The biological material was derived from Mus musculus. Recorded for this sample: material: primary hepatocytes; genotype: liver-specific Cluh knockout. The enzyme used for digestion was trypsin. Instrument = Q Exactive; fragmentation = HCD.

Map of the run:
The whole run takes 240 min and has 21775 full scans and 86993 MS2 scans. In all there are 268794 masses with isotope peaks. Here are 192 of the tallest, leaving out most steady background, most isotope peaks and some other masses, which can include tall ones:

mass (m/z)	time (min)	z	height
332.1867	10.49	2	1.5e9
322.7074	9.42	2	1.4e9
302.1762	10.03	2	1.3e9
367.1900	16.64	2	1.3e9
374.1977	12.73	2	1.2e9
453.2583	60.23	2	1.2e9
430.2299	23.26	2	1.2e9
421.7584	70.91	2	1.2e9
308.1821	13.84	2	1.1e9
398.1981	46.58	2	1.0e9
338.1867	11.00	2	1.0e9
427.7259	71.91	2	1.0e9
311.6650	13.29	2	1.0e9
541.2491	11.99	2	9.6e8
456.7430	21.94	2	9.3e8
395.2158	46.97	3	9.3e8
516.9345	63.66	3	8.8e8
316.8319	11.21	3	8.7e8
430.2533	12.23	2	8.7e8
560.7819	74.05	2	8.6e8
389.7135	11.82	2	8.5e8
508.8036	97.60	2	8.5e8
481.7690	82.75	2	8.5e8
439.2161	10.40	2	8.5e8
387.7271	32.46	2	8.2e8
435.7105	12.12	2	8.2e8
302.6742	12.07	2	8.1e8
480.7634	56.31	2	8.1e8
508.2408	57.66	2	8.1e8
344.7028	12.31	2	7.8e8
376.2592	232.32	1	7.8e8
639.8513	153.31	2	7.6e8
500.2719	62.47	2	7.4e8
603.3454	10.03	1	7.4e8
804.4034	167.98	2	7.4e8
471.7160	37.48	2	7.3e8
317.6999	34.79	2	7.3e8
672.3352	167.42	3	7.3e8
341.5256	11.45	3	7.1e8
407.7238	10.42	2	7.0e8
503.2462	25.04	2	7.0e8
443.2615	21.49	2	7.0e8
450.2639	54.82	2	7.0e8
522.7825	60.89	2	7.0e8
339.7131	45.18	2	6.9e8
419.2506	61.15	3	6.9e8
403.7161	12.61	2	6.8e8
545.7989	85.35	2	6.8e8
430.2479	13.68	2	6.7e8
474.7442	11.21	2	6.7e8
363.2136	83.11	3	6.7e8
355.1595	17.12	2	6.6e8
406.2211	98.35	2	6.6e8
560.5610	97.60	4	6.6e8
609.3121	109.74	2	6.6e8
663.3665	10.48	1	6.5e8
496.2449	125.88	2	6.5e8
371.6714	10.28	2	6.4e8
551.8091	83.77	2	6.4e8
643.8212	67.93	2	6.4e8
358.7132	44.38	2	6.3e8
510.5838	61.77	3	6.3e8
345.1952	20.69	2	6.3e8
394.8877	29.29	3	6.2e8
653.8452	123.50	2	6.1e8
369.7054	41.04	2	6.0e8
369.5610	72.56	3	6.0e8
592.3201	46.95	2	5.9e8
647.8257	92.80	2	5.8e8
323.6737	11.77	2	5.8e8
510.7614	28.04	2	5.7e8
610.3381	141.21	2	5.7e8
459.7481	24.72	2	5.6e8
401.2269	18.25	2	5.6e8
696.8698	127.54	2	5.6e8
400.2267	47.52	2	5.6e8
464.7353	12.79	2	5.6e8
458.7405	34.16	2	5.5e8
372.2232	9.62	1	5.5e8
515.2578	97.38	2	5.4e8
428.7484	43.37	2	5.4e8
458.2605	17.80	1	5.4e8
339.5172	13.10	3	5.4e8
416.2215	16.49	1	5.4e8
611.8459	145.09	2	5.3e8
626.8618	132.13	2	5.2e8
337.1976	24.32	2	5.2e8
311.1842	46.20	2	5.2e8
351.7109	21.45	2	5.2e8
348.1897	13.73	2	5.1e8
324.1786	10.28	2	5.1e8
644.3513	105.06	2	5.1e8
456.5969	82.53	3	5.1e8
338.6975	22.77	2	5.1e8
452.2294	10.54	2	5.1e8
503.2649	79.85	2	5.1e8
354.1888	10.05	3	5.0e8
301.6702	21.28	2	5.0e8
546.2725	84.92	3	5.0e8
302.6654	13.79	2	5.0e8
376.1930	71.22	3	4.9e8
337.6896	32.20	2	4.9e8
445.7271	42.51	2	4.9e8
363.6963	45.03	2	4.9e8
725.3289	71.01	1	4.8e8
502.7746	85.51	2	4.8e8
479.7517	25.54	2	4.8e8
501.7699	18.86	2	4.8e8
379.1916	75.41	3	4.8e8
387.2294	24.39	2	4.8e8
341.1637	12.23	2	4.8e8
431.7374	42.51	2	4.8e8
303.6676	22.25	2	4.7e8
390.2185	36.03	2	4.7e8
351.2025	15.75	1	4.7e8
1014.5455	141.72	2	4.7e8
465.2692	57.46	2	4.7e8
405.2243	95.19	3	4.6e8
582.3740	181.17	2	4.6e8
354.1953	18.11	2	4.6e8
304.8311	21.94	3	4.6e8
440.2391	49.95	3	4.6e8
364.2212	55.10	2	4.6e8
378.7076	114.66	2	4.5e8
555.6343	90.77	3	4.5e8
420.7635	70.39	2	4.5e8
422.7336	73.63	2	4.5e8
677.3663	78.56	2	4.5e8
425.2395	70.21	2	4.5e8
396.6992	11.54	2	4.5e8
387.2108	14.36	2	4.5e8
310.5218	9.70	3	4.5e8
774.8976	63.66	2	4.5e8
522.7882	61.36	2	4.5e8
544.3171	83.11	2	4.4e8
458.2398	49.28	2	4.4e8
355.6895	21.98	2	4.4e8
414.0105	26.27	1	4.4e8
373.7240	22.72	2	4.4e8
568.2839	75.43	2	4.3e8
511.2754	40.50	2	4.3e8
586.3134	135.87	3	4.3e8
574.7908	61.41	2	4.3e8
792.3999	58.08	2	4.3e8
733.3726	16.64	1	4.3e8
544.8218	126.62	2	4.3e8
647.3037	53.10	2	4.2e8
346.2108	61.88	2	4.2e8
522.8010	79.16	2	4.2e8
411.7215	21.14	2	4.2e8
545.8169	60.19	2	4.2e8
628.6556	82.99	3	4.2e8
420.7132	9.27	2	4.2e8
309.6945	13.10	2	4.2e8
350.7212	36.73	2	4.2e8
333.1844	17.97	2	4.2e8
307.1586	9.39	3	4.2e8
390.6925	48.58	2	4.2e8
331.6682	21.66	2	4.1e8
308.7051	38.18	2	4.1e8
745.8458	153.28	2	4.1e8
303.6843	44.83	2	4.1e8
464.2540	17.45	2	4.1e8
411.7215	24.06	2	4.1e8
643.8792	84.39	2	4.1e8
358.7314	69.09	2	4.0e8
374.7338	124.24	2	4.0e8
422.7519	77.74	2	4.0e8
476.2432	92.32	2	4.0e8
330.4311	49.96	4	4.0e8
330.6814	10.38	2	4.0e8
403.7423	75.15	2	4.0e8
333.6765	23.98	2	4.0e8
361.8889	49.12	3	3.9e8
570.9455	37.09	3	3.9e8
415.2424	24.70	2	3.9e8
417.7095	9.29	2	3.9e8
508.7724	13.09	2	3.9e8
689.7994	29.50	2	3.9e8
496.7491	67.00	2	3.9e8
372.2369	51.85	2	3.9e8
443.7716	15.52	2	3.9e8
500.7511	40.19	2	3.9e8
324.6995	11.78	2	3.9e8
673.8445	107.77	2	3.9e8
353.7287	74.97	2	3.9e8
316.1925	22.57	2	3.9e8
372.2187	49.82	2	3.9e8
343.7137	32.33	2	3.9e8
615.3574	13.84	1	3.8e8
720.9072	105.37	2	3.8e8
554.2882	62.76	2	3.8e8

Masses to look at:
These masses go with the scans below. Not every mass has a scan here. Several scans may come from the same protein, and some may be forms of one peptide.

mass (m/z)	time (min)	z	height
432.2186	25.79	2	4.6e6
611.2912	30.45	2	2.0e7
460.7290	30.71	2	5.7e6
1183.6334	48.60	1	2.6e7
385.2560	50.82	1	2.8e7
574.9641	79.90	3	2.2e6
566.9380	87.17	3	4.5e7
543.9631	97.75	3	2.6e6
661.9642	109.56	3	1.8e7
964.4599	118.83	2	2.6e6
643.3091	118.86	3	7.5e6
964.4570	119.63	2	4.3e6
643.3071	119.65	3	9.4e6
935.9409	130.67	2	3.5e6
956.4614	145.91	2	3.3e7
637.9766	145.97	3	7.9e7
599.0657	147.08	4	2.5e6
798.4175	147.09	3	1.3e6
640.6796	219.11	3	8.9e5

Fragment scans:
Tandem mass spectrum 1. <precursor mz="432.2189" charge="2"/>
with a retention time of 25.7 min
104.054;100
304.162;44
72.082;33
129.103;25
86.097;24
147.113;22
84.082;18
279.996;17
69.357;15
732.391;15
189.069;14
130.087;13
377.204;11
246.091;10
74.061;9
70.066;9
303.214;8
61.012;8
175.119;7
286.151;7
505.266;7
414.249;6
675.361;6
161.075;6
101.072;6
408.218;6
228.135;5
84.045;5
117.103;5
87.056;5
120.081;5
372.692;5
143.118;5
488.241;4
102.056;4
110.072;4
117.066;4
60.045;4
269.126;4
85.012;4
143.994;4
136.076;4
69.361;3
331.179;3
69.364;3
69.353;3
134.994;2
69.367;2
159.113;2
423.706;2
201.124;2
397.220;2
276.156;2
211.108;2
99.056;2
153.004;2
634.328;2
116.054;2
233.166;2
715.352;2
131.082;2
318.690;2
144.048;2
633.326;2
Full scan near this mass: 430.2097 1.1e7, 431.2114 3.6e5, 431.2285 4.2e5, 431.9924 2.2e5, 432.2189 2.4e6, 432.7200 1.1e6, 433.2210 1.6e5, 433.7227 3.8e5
Fragment ions:
mz,ion
147.113,y1 +K
276.156,y2 +E
377.204,y3 +T
505.266,y4 +Q
732.391,y7 +GGI
189.069,b2 +MG
246.091,b3 +G
129.103,y1-H2O
130.087,y1-NH3
488.241,y4-NH3
161.075,a2
423.706,precursor-NH3 2+
228.135,int. GGI
74.061,Imm-T
84.045,Imm-E-H2O
84.082,Imm-K-NH3
86.097,Imm-L/I
101.072,Imm-Q
102.056,Imm-E
104.054,Imm-M
Sequences that fit:
1. MGGIQTEK - 99%
Protein: Keratin, type I cytoskeletal 18 (Krt18, P05784) (or a close relative)

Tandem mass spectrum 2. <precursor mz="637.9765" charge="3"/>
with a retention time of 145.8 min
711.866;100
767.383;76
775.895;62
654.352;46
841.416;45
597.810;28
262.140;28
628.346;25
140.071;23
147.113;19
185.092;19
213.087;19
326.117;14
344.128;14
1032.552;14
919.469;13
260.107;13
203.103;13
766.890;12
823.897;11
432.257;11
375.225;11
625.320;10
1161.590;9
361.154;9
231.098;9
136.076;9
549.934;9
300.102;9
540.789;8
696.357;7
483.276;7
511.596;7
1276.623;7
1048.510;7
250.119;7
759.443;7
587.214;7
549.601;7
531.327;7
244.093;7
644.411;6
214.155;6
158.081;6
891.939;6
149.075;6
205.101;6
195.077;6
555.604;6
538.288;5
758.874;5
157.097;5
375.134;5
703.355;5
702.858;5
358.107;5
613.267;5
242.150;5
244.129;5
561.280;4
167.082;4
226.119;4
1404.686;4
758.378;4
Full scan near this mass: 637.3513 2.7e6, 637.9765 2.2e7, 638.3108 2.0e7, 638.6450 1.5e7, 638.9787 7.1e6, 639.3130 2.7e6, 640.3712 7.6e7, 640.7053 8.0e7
Fragment ions:
mz,ion
147.113,y1 +K
262.140,y2 +D
375.225,y3 +L
538.288,y4 +Y
625.320,y5 +S
696.357,y6 +A
483.276,y8 2+ +RL
540.789,y9 2+ +D
597.810,y10 2+ +N
654.352,y11 2+ +L
711.866,y12 2+ +D
775.895,y13 2+ +Q
841.416,y14 2+ +M
561.280,y14 3+
891.939,y15 2+ +T
231.098,b2 +ET
244.129,y2-H2O
702.858,y12-H2O 2+
703.355,y12-NH3 2+
766.890,y13-H2O 2+
767.383,y13-NH3 2+
213.087,b2-H2O
344.128,b3-H2O
587.214,b5-H2O
203.103,a2
244.093,int. QD
260.107,int. MQ
361.154,int. TMQ
375.134,int. MQD
136.076,Imm-Y
Sequences that fit:
1. ETMQDLNDRLASYLDK - 99%
Protein: Keratin, type I cytoskeletal 18 (Krt18, P05784) (or a close relative)

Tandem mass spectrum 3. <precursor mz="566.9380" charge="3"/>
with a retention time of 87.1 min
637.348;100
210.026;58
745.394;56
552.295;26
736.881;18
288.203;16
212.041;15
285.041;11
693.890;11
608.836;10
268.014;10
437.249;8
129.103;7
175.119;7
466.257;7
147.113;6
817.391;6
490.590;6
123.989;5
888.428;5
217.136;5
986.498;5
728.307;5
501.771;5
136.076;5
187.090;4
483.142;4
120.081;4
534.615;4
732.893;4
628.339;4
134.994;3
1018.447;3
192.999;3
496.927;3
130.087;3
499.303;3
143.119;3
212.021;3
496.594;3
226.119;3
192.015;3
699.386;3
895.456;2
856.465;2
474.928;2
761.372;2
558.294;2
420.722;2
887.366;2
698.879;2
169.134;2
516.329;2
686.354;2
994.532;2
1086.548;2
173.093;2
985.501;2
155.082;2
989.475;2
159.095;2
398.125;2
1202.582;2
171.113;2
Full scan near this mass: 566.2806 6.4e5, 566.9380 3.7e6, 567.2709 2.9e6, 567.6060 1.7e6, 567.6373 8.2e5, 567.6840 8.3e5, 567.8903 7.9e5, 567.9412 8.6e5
Fragment ions: nothing assigned
Sequences that fit: no peptide assigned

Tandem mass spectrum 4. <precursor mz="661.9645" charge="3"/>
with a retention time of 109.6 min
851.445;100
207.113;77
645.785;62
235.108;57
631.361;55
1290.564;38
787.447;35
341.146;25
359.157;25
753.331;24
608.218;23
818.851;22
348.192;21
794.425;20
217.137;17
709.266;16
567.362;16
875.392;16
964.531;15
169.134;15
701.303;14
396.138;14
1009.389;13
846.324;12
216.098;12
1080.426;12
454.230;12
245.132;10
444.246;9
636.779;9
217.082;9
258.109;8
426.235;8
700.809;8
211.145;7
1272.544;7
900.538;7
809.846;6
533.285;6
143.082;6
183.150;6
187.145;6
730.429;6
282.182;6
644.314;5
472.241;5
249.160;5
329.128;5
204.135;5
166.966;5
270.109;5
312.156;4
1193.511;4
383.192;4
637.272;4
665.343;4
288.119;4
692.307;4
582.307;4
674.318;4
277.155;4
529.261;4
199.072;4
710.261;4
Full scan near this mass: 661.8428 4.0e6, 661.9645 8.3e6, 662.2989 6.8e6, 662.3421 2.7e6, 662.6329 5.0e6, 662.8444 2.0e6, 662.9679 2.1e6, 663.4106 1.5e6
Fragment ions: nothing assigned
Sequences that fit: unassigned

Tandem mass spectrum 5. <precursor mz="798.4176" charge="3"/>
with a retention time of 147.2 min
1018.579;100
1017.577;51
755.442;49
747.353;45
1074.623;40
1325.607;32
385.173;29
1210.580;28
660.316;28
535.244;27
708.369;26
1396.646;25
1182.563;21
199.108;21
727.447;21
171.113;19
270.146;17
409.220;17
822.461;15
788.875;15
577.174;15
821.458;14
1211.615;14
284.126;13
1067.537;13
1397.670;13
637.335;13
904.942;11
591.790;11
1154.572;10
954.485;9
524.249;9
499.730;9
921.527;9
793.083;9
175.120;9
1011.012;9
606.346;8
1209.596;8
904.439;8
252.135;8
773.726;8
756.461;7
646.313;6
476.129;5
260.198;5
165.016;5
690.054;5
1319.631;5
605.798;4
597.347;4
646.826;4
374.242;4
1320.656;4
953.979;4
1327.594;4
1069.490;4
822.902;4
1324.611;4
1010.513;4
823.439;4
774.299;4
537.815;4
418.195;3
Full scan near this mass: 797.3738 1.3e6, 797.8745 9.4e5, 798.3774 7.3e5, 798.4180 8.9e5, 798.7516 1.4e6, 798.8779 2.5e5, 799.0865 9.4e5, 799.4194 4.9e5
Fragment ions:
mz,ion
260.198,y2 +LK
374.242,y3 +N
1074.623,y9
537.815,y9 2+
606.346,y10 2+ +H
418.195,b8 2+
499.730,b9 2+ +Y
1069.490,b10 +A
535.244,b10 2+
1182.563,b11 +I
591.790,b11 2+
1319.631,b12 +H
660.316,b12 2+
822.902,b15 2+ +PLD
904.439,b16 2+ +Y
953.979,b17 2+ +V
1010.513,b18 2+ +L
1067.537,b19 2+ +N
597.347,y10-H2O 2+
1154.572,a11
904.942,b16 2+ iso1
1011.012,b18 2+ iso1
Sequences that fit:
1. NPDGRSHAYAIHPLDYVLNLK - 99%
Protein: 2'-5'-oligoadenylate synthase-like protein 1 (Oasl1, Q8VI94)

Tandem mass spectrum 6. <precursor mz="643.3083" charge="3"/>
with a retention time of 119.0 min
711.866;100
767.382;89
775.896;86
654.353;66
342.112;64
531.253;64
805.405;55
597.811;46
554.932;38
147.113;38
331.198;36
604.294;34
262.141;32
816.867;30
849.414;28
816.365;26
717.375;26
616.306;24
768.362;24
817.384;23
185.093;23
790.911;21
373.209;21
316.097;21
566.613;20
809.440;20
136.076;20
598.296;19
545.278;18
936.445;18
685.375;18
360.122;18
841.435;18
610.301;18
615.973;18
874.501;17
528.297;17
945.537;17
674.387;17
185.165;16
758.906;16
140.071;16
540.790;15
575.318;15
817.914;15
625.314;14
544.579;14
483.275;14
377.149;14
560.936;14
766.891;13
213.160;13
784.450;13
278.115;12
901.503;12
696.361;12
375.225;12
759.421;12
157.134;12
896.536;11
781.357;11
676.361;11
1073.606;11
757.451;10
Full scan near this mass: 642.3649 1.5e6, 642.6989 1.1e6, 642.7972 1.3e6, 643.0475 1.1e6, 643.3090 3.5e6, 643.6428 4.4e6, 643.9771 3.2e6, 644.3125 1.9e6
Relative to scan 2, the neutral mass is about 16.00 Da heavier. The peaks in common include scan 2's y5, y6, y8 2+, y9 2+, y10 2+, y11 2+, y12 2+ and y13 2+. Moved by the same mass, divided by the ion's charge: scan 2's y14 2+ to 849.414, y14 3+ to 566.613.
Fragment ions:
mz,ion
147.113,y1 +K
262.141,y2 +D
375.225,y3 +L
625.314,y5 +SY
696.361,y6 +A
809.440,y7 +L
483.275,y8 2+ +R
540.790,y9 2+ +D
597.811,y10 2+ +N
654.353,y11 2+ +L
711.866,y12 2+ +D
775.896,y13 2+ +Q
849.414,y14 2+ +M(ox)
566.613,y14 3+
766.891,y13-H2O 2+
767.382,y13-NH3 2+
360.122,b3-H2O
377.149,int. TM(ox)Q
136.076,Imm-Y
Sequences that fit:
1. ETM(ox)QDLNDRLASYLDK - 99%
Protein: Keratin, type I cytoskeletal 18 (Krt18, P05784) (or a close relative)

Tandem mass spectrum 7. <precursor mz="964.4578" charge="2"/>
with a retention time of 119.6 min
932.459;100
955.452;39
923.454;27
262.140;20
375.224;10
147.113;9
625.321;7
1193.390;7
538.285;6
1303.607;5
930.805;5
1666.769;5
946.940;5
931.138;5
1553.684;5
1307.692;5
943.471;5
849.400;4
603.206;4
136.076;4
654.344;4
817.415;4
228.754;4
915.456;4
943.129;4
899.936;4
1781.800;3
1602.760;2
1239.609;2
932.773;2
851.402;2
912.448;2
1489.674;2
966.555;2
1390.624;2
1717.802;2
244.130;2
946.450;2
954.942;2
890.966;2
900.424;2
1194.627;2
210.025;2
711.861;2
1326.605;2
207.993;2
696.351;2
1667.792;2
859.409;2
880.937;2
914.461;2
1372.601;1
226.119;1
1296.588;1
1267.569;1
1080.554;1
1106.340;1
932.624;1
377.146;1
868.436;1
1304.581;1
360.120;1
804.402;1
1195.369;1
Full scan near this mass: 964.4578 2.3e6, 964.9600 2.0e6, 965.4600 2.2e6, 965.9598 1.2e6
The same neutral mass as scan 6, at another charge. The peaks in common include scan 6's y1, y2, y3, y5, y6, y11 2+, y12 2+ and y14 2+.
Fragment ions:
mz,ion
147.113,y1 +K
262.140,y2 +D
375.224,y3 +L
538.285,y4 +Y
625.321,y5 +S
696.351,y6 +A
1080.554,y9 +DRL
1194.627,y10 +N
1307.692,y11 +L
654.344,y11 2+
711.861,y12 2+ +D
849.400,y14 2+ +M(ox)Q
899.936,y15 2+ +T
1303.607,b11
1390.624,b12 +S
1553.684,b13 +Y
1666.769,b14 +L
1781.800,b15 +D
244.130,y2-H2O
817.415,y14-CH4SO 2+
360.120,b3-H2O
603.206,b5-H2O
1372.601,b12-H2O
1717.802,b15-CH4SO
932.459,precursor-CH4SO 2+
955.452,precursor-H2O 2+
377.146,int. TM(ox)Q
136.076,Imm-Y
Sequences that fit:
1. ETM(ox)QDLNDRLASYLDK - 99%
Protein: Keratin, type I cytoskeletal 18 (Krt18, P05784) (or a close relative)

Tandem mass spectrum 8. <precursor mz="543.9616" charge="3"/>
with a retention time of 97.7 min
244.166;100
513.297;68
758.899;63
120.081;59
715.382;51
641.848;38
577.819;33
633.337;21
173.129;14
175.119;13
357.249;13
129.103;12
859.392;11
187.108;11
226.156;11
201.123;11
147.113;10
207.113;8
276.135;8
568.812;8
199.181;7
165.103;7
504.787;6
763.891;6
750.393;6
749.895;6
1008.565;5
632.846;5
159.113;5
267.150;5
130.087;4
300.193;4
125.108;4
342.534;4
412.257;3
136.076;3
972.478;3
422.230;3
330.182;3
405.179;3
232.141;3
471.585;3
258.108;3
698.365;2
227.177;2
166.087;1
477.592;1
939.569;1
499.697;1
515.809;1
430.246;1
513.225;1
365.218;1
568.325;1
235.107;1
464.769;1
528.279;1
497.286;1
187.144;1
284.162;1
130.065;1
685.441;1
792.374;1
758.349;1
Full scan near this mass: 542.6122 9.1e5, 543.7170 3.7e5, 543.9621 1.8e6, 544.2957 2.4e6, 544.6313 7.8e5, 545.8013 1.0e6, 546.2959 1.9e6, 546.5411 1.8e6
Fragment ions:
mz,ion
175.119,y1 +R
464.769,y8 2+
513.297,y9 2+ +P
577.819,y10 2+ +E
641.848,y11 2+ +Q
715.382,y12 2+ +F
758.899,y13 2+ +S
201.123,b2 +LS
1008.565,y9-NH3
504.787,y9-NH3 2+
568.812,y10-H2O 2+
632.846,y11-H2O 2+
633.337,y11-NH3 2+
749.895,y13-H2O 2+
330.182,b3-H2O
173.129,a2
199.181,int. LI-CO
207.113,int. SF-CO
227.177,int. LI
235.107,int. SF
258.108,int. QE
276.135,int. FQ
405.179,int. FQE
120.081,Imm-F
750.393,y13-H2O 2+ iso1
Sequences that fit:
1. LSFQEPGGERQLIR - 99%
Protein: 2'-5'-oligoadenylate synthase-like protein 1 (Oasl1, Q8VI94)

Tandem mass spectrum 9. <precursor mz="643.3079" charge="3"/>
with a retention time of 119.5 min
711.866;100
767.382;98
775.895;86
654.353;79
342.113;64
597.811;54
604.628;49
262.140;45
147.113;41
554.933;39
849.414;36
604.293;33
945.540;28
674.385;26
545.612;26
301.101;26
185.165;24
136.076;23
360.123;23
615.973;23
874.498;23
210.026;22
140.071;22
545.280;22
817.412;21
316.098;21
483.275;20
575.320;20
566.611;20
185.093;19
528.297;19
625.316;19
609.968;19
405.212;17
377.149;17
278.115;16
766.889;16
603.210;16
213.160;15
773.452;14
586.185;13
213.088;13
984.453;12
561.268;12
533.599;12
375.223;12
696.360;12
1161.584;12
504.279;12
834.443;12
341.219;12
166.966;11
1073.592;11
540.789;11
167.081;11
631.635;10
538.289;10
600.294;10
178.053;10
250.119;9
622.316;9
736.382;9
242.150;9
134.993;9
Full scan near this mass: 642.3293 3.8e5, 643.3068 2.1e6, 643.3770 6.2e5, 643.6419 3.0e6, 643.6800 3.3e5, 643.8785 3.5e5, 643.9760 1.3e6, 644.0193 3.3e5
Same neutral mass as scan 7, at another charge and at about the same time. The peaks in common include scan 7's y2, y3, y4, y5, y6, y11 2+, y12 2+ and y14 2+.
Fragment ions:
mz,ion
147.113,y1 +K
262.140,y2 +D
375.223,y3 +L
538.289,y4 +Y
625.316,y5 +S
696.360,y6 +A
483.275,y8 2+ +RL
540.789,y9 2+ +D
597.811,y10 2+ +N
654.353,y11 2+ +L
711.866,y12 2+ +D
775.895,y13 2+ +Q
849.414,y14 2+ +M(ox)
566.611,y14 3+
600.294,y15 3+ +T
766.889,y13-H2O 2+
767.382,y13-NH3 2+
817.412,y14-CH4SO 2+
213.088,b2-H2O
360.123,b3-H2O
603.210,b5-H2O
377.149,int. TM(ox)Q
136.076,Imm-Y
Sequences that fit:
1. ETM(ox)QDLNDRLASYLDK - 99%
Protein: Keratin, type I cytoskeletal 18 (Krt18, P05784) (or a close relative)

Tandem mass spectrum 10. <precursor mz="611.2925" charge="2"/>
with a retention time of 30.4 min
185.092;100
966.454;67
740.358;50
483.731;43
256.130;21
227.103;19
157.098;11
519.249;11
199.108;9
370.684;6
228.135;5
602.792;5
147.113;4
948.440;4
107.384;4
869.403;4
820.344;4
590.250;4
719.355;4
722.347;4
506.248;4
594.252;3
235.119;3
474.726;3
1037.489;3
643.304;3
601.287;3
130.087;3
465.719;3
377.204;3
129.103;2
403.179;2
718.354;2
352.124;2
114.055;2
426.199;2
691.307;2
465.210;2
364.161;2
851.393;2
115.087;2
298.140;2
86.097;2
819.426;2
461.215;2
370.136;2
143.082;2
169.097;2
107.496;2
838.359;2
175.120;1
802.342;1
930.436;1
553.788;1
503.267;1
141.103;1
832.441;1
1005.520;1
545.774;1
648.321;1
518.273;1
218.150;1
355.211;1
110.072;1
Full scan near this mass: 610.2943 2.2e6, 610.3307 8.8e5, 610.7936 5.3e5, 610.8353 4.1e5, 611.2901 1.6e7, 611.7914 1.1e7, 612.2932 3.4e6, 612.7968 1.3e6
Fragment ions:
mz,ion
147.113,y1 +K
377.204,y3 +TE
506.248,y4 +E
643.304,y5 +H
740.358,y6 +P
370.684,y6 2+
869.403,y7 +E
966.454,y8 +P
483.731,y8 2+
1037.489,y9 +A
519.249,y9 2+
114.055,b1 +(ac)-A
185.092,b2 +A
256.130,b3 +A
129.103,y1-H2O
130.087,y1-NH3
722.347,y6-H2O
851.393,y7-H2O
426.199,y7-H2O 2+
948.440,y8-H2O
474.726,y8-H2O 2+
157.098,a2
228.135,a3
115.087,int. AA-CO
141.103,int. AP-CO
143.082,int. AA
169.097,int. AP
199.108,int. PE-CO
227.103,int. PE
235.119,int. PH
298.140,int. APE
364.161,int. EPH
461.215,int. PEPH
465.210,int. PHET
594.252,int. PHETE
691.307,int. PEPHET
110.072,Imm-H
Sequences that fit:
1. (ac)-AAAPEPHETEK - 99%
Protein: Cytochrome c oxidase assembly protein COX20, mitochondrial (Cox20, Q9D7J4)

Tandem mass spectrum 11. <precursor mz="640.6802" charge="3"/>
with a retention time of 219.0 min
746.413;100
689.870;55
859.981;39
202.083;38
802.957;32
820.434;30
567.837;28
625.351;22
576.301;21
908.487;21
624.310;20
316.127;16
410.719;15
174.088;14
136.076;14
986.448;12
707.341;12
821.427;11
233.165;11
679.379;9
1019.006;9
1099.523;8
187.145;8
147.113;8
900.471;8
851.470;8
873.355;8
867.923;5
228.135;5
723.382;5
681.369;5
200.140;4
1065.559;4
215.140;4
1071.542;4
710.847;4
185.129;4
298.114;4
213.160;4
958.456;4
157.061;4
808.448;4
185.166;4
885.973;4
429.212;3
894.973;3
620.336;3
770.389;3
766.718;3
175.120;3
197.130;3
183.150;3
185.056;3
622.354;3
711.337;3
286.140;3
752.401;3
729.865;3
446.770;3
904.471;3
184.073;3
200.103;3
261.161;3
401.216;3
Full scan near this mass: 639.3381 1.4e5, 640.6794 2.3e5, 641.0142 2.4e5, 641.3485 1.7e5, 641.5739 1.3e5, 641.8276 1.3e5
Fragment ions:
mz,ion
175.120,y1 +R
446.770,y7 2+
567.837,y9 2+ +LE
625.351,y10 2+ +D
689.870,y11 2+ +E
746.413,y12 2+ +L
802.957,y13 2+ +I
859.981,y14 2+ +N
202.083,b2 +NS
316.127,b3 +N
429.212,b4 +I
681.369,y11-NH3 2+
851.470,y14-NH3 2+
894.973,y15-NH3 2+
184.073,b2-H2O
185.056,b2-NH3
298.114,b3-H2O
821.427,b14-NH3 2+
174.088,a2
401.216,a4
187.145,int. TL-CO
197.130,int. TL-H2O
200.140,int. NI-CO
215.140,int. TL
228.135,int. NI
233.165,int. LF-CO
261.161,int. LF
Sequences that fit:
1. NSNILEDLETLRLFSR - 99%
Protein: Coatomer subunit delta (Arcn1, Q5XJY5)

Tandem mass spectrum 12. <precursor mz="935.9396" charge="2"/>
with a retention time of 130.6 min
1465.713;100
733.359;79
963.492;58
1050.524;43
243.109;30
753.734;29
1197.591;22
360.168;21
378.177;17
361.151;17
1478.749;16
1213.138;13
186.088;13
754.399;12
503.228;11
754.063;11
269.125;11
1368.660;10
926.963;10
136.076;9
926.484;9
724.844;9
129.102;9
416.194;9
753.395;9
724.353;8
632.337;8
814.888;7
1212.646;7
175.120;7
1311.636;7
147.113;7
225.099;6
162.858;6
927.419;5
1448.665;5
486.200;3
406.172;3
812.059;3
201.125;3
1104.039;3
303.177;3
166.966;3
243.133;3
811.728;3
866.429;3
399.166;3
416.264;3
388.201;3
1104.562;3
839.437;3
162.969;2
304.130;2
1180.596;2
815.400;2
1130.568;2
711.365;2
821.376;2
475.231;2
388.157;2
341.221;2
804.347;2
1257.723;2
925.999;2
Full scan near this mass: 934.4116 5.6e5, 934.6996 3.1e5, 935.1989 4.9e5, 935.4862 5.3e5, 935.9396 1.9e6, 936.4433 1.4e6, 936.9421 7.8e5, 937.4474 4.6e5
Fragment ions:
mz,ion
175.120,y1 +R
303.177,y2 +Q
416.264,y3 +L
632.337,y5 +SE
866.429,y7 +SF
963.492,y8 +P
1050.524,y9 +S
1197.591,y10 +F
1311.636,y11 +N
1368.660,y12 +G
1465.713,y13 +P
733.359,y13 2+
814.888,y14 2+ +Y
186.088,b2 +AN
243.109,b3 +G
406.172,b4 +Y
503.228,b5 +P
724.353,y13-H2O 2+
724.844,y13-NH3 2+
225.099,b3-H2O
388.157,b4-H2O
486.200,b5-NH3
378.177,a4
475.231,a5
927.419,precursor-NH3 2+
243.133,int. EL
269.125,int. PGN
416.194,int. PGNF
136.076,Imm-Y
Sequences that fit:
1. ANGYPGNFSPSFSELQR - 99%
Protein: 2'-5'-oligoadenylate synthase-like protein 1 (Oasl1, Q8VI94)

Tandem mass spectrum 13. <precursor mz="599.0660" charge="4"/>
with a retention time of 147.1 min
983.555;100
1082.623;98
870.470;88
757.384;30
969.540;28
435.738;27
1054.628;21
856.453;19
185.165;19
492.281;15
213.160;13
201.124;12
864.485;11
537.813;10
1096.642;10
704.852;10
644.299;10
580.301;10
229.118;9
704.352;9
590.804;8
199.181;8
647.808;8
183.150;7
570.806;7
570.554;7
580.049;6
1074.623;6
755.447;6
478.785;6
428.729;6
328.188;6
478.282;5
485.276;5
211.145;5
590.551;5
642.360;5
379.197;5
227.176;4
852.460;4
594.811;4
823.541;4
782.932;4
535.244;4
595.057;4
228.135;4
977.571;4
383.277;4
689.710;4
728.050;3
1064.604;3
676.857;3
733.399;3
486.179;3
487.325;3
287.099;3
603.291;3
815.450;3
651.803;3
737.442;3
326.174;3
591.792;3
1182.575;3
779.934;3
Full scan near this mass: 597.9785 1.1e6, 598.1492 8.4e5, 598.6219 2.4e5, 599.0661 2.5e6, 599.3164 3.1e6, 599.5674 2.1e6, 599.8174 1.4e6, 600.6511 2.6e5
The same neutral mass as scan 5, at another charge and at about the same time. Shared peaks include that scan's b10 2+, b11, b11 2+, y9 and y9 2+.
Fragment ions:
mz,ion
487.325,y4
864.485,y7 +DYV
977.571,y8 +L
1074.623,y9 +P
537.813,y9 2+
779.934,y13 2+
815.450,y14 2+ +A
689.710,y18 3+
728.050,y19 3+ +D
570.554,y20 4+ +P
535.244,b10 2+
1182.575,b11 +I
591.792,b11 2+
603.291,b16 3+
651.803,b12-NH3 2+
594.811,precursor-NH3 4+
570.806,y20 4+ iso1
595.057,precursor-NH3 4+ iso1
Sequences that fit:
1. NPDGRSHAYAIHPLDYVLNLK - 90%
Protein: 2'-5'-oligoadenylate synthase-like protein 1 (Oasl1, Q8VI94)

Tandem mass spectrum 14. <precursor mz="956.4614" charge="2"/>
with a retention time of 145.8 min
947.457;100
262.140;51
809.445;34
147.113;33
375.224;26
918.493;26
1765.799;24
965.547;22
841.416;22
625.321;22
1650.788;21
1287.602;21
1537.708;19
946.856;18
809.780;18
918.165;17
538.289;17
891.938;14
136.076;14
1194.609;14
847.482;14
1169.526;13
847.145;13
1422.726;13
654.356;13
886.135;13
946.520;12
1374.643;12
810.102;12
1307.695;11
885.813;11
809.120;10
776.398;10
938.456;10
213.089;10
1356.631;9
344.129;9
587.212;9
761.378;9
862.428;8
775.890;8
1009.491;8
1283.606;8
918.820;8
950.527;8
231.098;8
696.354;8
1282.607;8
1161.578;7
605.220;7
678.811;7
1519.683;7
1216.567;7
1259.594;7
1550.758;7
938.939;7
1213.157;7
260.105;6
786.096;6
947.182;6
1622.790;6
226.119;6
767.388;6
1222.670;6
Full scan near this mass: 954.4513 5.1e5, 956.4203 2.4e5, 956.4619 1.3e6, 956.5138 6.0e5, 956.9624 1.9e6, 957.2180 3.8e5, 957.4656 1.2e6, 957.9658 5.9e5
The same neutral mass as scan 2, at another charge and at about the same time. Recurring here: that scan's y3, y4, y5, y6, y11 2+, y13 2+, y14 2+ and y15 2+.
Fragment ions:
mz,ion
147.113,y1 +K
262.140,y2 +D
375.224,y3 +L
538.289,y4 +Y
625.321,y5 +S
696.354,y6 +A
809.445,y7 +L
965.547,y8 +R
1194.609,y10 +ND
1307.695,y11 +L
654.356,y11 2+
1422.726,y12 +D
1550.758,y13 +Q
775.890,y13 2+
841.416,y14 2+ +M
891.938,y15 2+ +T
231.098,b2 +ET
605.220,b5 +MQD
1216.567,b10
1287.602,b11 +A
1374.643,b12 +S
1537.708,b13 +Y
1650.788,b14 +L
1765.799,b15 +D
767.388,y13-NH3 2+
213.089,b2-H2O
344.129,b3-H2O
587.212,b5-H2O
1356.631,b12-H2O
678.811,b12-H2O 2+
1519.683,b13-H2O
1622.790,a14
947.457,precursor-H2O 2+
260.105,int. MQ
136.076,Imm-Y
776.398,y13 2+ iso1
Sequences that fit:
1. ETMQDLNDRLASYLDK - 99%
Protein: Keratin, type I cytoskeletal 18 (Krt18, P05784) (or a close relative)

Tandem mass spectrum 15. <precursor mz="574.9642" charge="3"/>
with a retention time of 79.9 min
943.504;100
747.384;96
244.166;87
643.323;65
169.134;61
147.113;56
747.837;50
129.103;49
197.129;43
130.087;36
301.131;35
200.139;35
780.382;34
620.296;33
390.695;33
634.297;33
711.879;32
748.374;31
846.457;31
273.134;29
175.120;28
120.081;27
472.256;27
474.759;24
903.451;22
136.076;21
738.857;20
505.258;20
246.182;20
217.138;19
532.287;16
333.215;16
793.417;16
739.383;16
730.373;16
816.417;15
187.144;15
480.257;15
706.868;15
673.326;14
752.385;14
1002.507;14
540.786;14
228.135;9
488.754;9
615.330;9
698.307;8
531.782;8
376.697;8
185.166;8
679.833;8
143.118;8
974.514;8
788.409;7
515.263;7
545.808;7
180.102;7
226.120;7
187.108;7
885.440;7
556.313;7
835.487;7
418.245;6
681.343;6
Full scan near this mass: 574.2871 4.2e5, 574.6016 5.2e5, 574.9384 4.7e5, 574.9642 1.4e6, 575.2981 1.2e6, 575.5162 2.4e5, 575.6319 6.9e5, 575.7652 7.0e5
Fragment ions:
mz,ion
175.120,y1 +R
505.258,y4 +AC(cam)V
634.297,y5 +E
747.384,y6 +I
846.457,y7 +V
943.504,y8 +P
472.256,y8 2+
540.786,y9 2+ +H
711.879,y12 2+ +TLQ
793.417,y13 2+ +Y
301.131,b2 +HY
515.263,b4 +TL
643.323,b5 +Q
780.382,b6 +H
390.695,b6 2+
488.754,b8 2+ +PV
531.782,y9-H2O 2+
273.134,a2
615.330,a5
752.385,a6
169.134,int. PV-CO
197.129,int. PV
480.257,int. TLQH
136.076,Imm-Y
Sequences that fit:
1. HYTLQHPVIEAC(cam)VR - 99%
Protein: 2'-5'-oligoadenylate synthase-like protein 1 (Oasl1, Q8VI94)

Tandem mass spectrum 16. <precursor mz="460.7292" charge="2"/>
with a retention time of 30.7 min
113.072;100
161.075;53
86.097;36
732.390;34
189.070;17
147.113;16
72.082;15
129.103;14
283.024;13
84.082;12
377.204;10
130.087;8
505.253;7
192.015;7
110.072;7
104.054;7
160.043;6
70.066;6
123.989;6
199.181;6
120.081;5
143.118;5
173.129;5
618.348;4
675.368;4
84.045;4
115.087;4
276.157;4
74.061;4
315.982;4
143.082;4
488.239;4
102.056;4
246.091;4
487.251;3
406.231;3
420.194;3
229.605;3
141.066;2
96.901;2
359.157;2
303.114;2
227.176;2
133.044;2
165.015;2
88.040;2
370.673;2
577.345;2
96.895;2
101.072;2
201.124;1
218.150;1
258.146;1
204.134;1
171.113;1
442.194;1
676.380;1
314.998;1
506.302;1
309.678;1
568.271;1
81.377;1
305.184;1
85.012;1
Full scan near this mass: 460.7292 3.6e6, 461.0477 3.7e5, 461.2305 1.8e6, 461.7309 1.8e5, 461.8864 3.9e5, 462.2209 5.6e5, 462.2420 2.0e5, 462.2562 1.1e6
Against scan 1, this peptide measures about 57.02 Da heavier. The peaks in common include scan 1's y1, y2, y3 and y7. Moved by the same mass: that scan's b2 to 246.091 (b3 here), b3 to 303.114 (b4 here).
Fragment ions:
mz,ion
147.113,y1 +K
276.157,y2 +E
377.204,y3 +T
618.348,y5 +IQ
309.678,y5 2+
675.368,y6 +G
732.390,y7 +G
189.070,b2 +GM
246.091,b3 +G
303.114,b4 +G
129.103,y1-H2O
130.087,y1-NH3
258.146,y2-H2O
487.251,y4-H2O
488.239,y4-NH3
161.075,a2
143.118,int. GI-CO
171.113,int. GI
359.157,int. QTE
74.061,Imm-T
84.045,Imm-E-H2O
84.082,Imm-K-NH3
86.097,Imm-L/I
101.072,Imm-Q
102.056,Imm-E
104.054,Imm-M
Sequences that fit:
1. GMGGIQTEK - 99%
Protein: Keratin, type I cytoskeletal 18 (Krt18, P05784) (or a close relative)

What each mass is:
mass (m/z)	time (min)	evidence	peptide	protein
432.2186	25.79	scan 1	MGGIQTEK	Krt18 (or a close relative)
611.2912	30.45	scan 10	(ac)-AAAPEPHETEK	Cox20
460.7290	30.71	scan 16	GMGGIQTEK	Krt18 (or a close relative)
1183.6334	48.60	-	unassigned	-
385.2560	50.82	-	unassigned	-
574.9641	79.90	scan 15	HYTLQHPVIEAC(cam)VR	Oasl1
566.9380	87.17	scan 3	unassigned	-
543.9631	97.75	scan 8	LSFQEPGGERQLIR	Oasl1
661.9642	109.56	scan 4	unassigned	-
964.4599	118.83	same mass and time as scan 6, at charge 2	ETM(ox)QDLNDRLASYLDK	Krt18 (or a close relative)
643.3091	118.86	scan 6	ETM(ox)QDLNDRLASYLDK	Krt18 (or a close relative)
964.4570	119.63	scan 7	ETM(ox)QDLNDRLASYLDK	Krt18 (or a close relative)
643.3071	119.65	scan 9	ETM(ox)QDLNDRLASYLDK	Krt18 (or a close relative)
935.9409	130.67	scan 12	ANGYPGNFSPSFSELQR	Oasl1
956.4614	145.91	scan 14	ETMQDLNDRLASYLDK	Krt18 (or a close relative)
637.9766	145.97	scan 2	ETMQDLNDRLASYLDK	Krt18 (or a close relative)
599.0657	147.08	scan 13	NPDGRSHAYAIHPLDYVLNLK	Oasl1
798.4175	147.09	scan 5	NPDGRSHAYAIHPLDYVLNLK	Oasl1
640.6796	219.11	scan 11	NSNILEDLETLRLFSR	Arcn1

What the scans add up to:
- Scans 1, 2, 6, 7, 9, 14 and 16: 3 peptides of Keratin, type I cytoskeletal 18 (Krt18, P05784). These scans cover residues 65-89 of its 423 residues.
- Scans 5, 8, 12, 13 and 15: 4 peptides of 2'-5'-oligoadenylate synthase-like protein 1 (Oasl1, Q8VI94). These scans cover residues 176-192, 276-289, 391-404 and 436-456 of its 511 residues.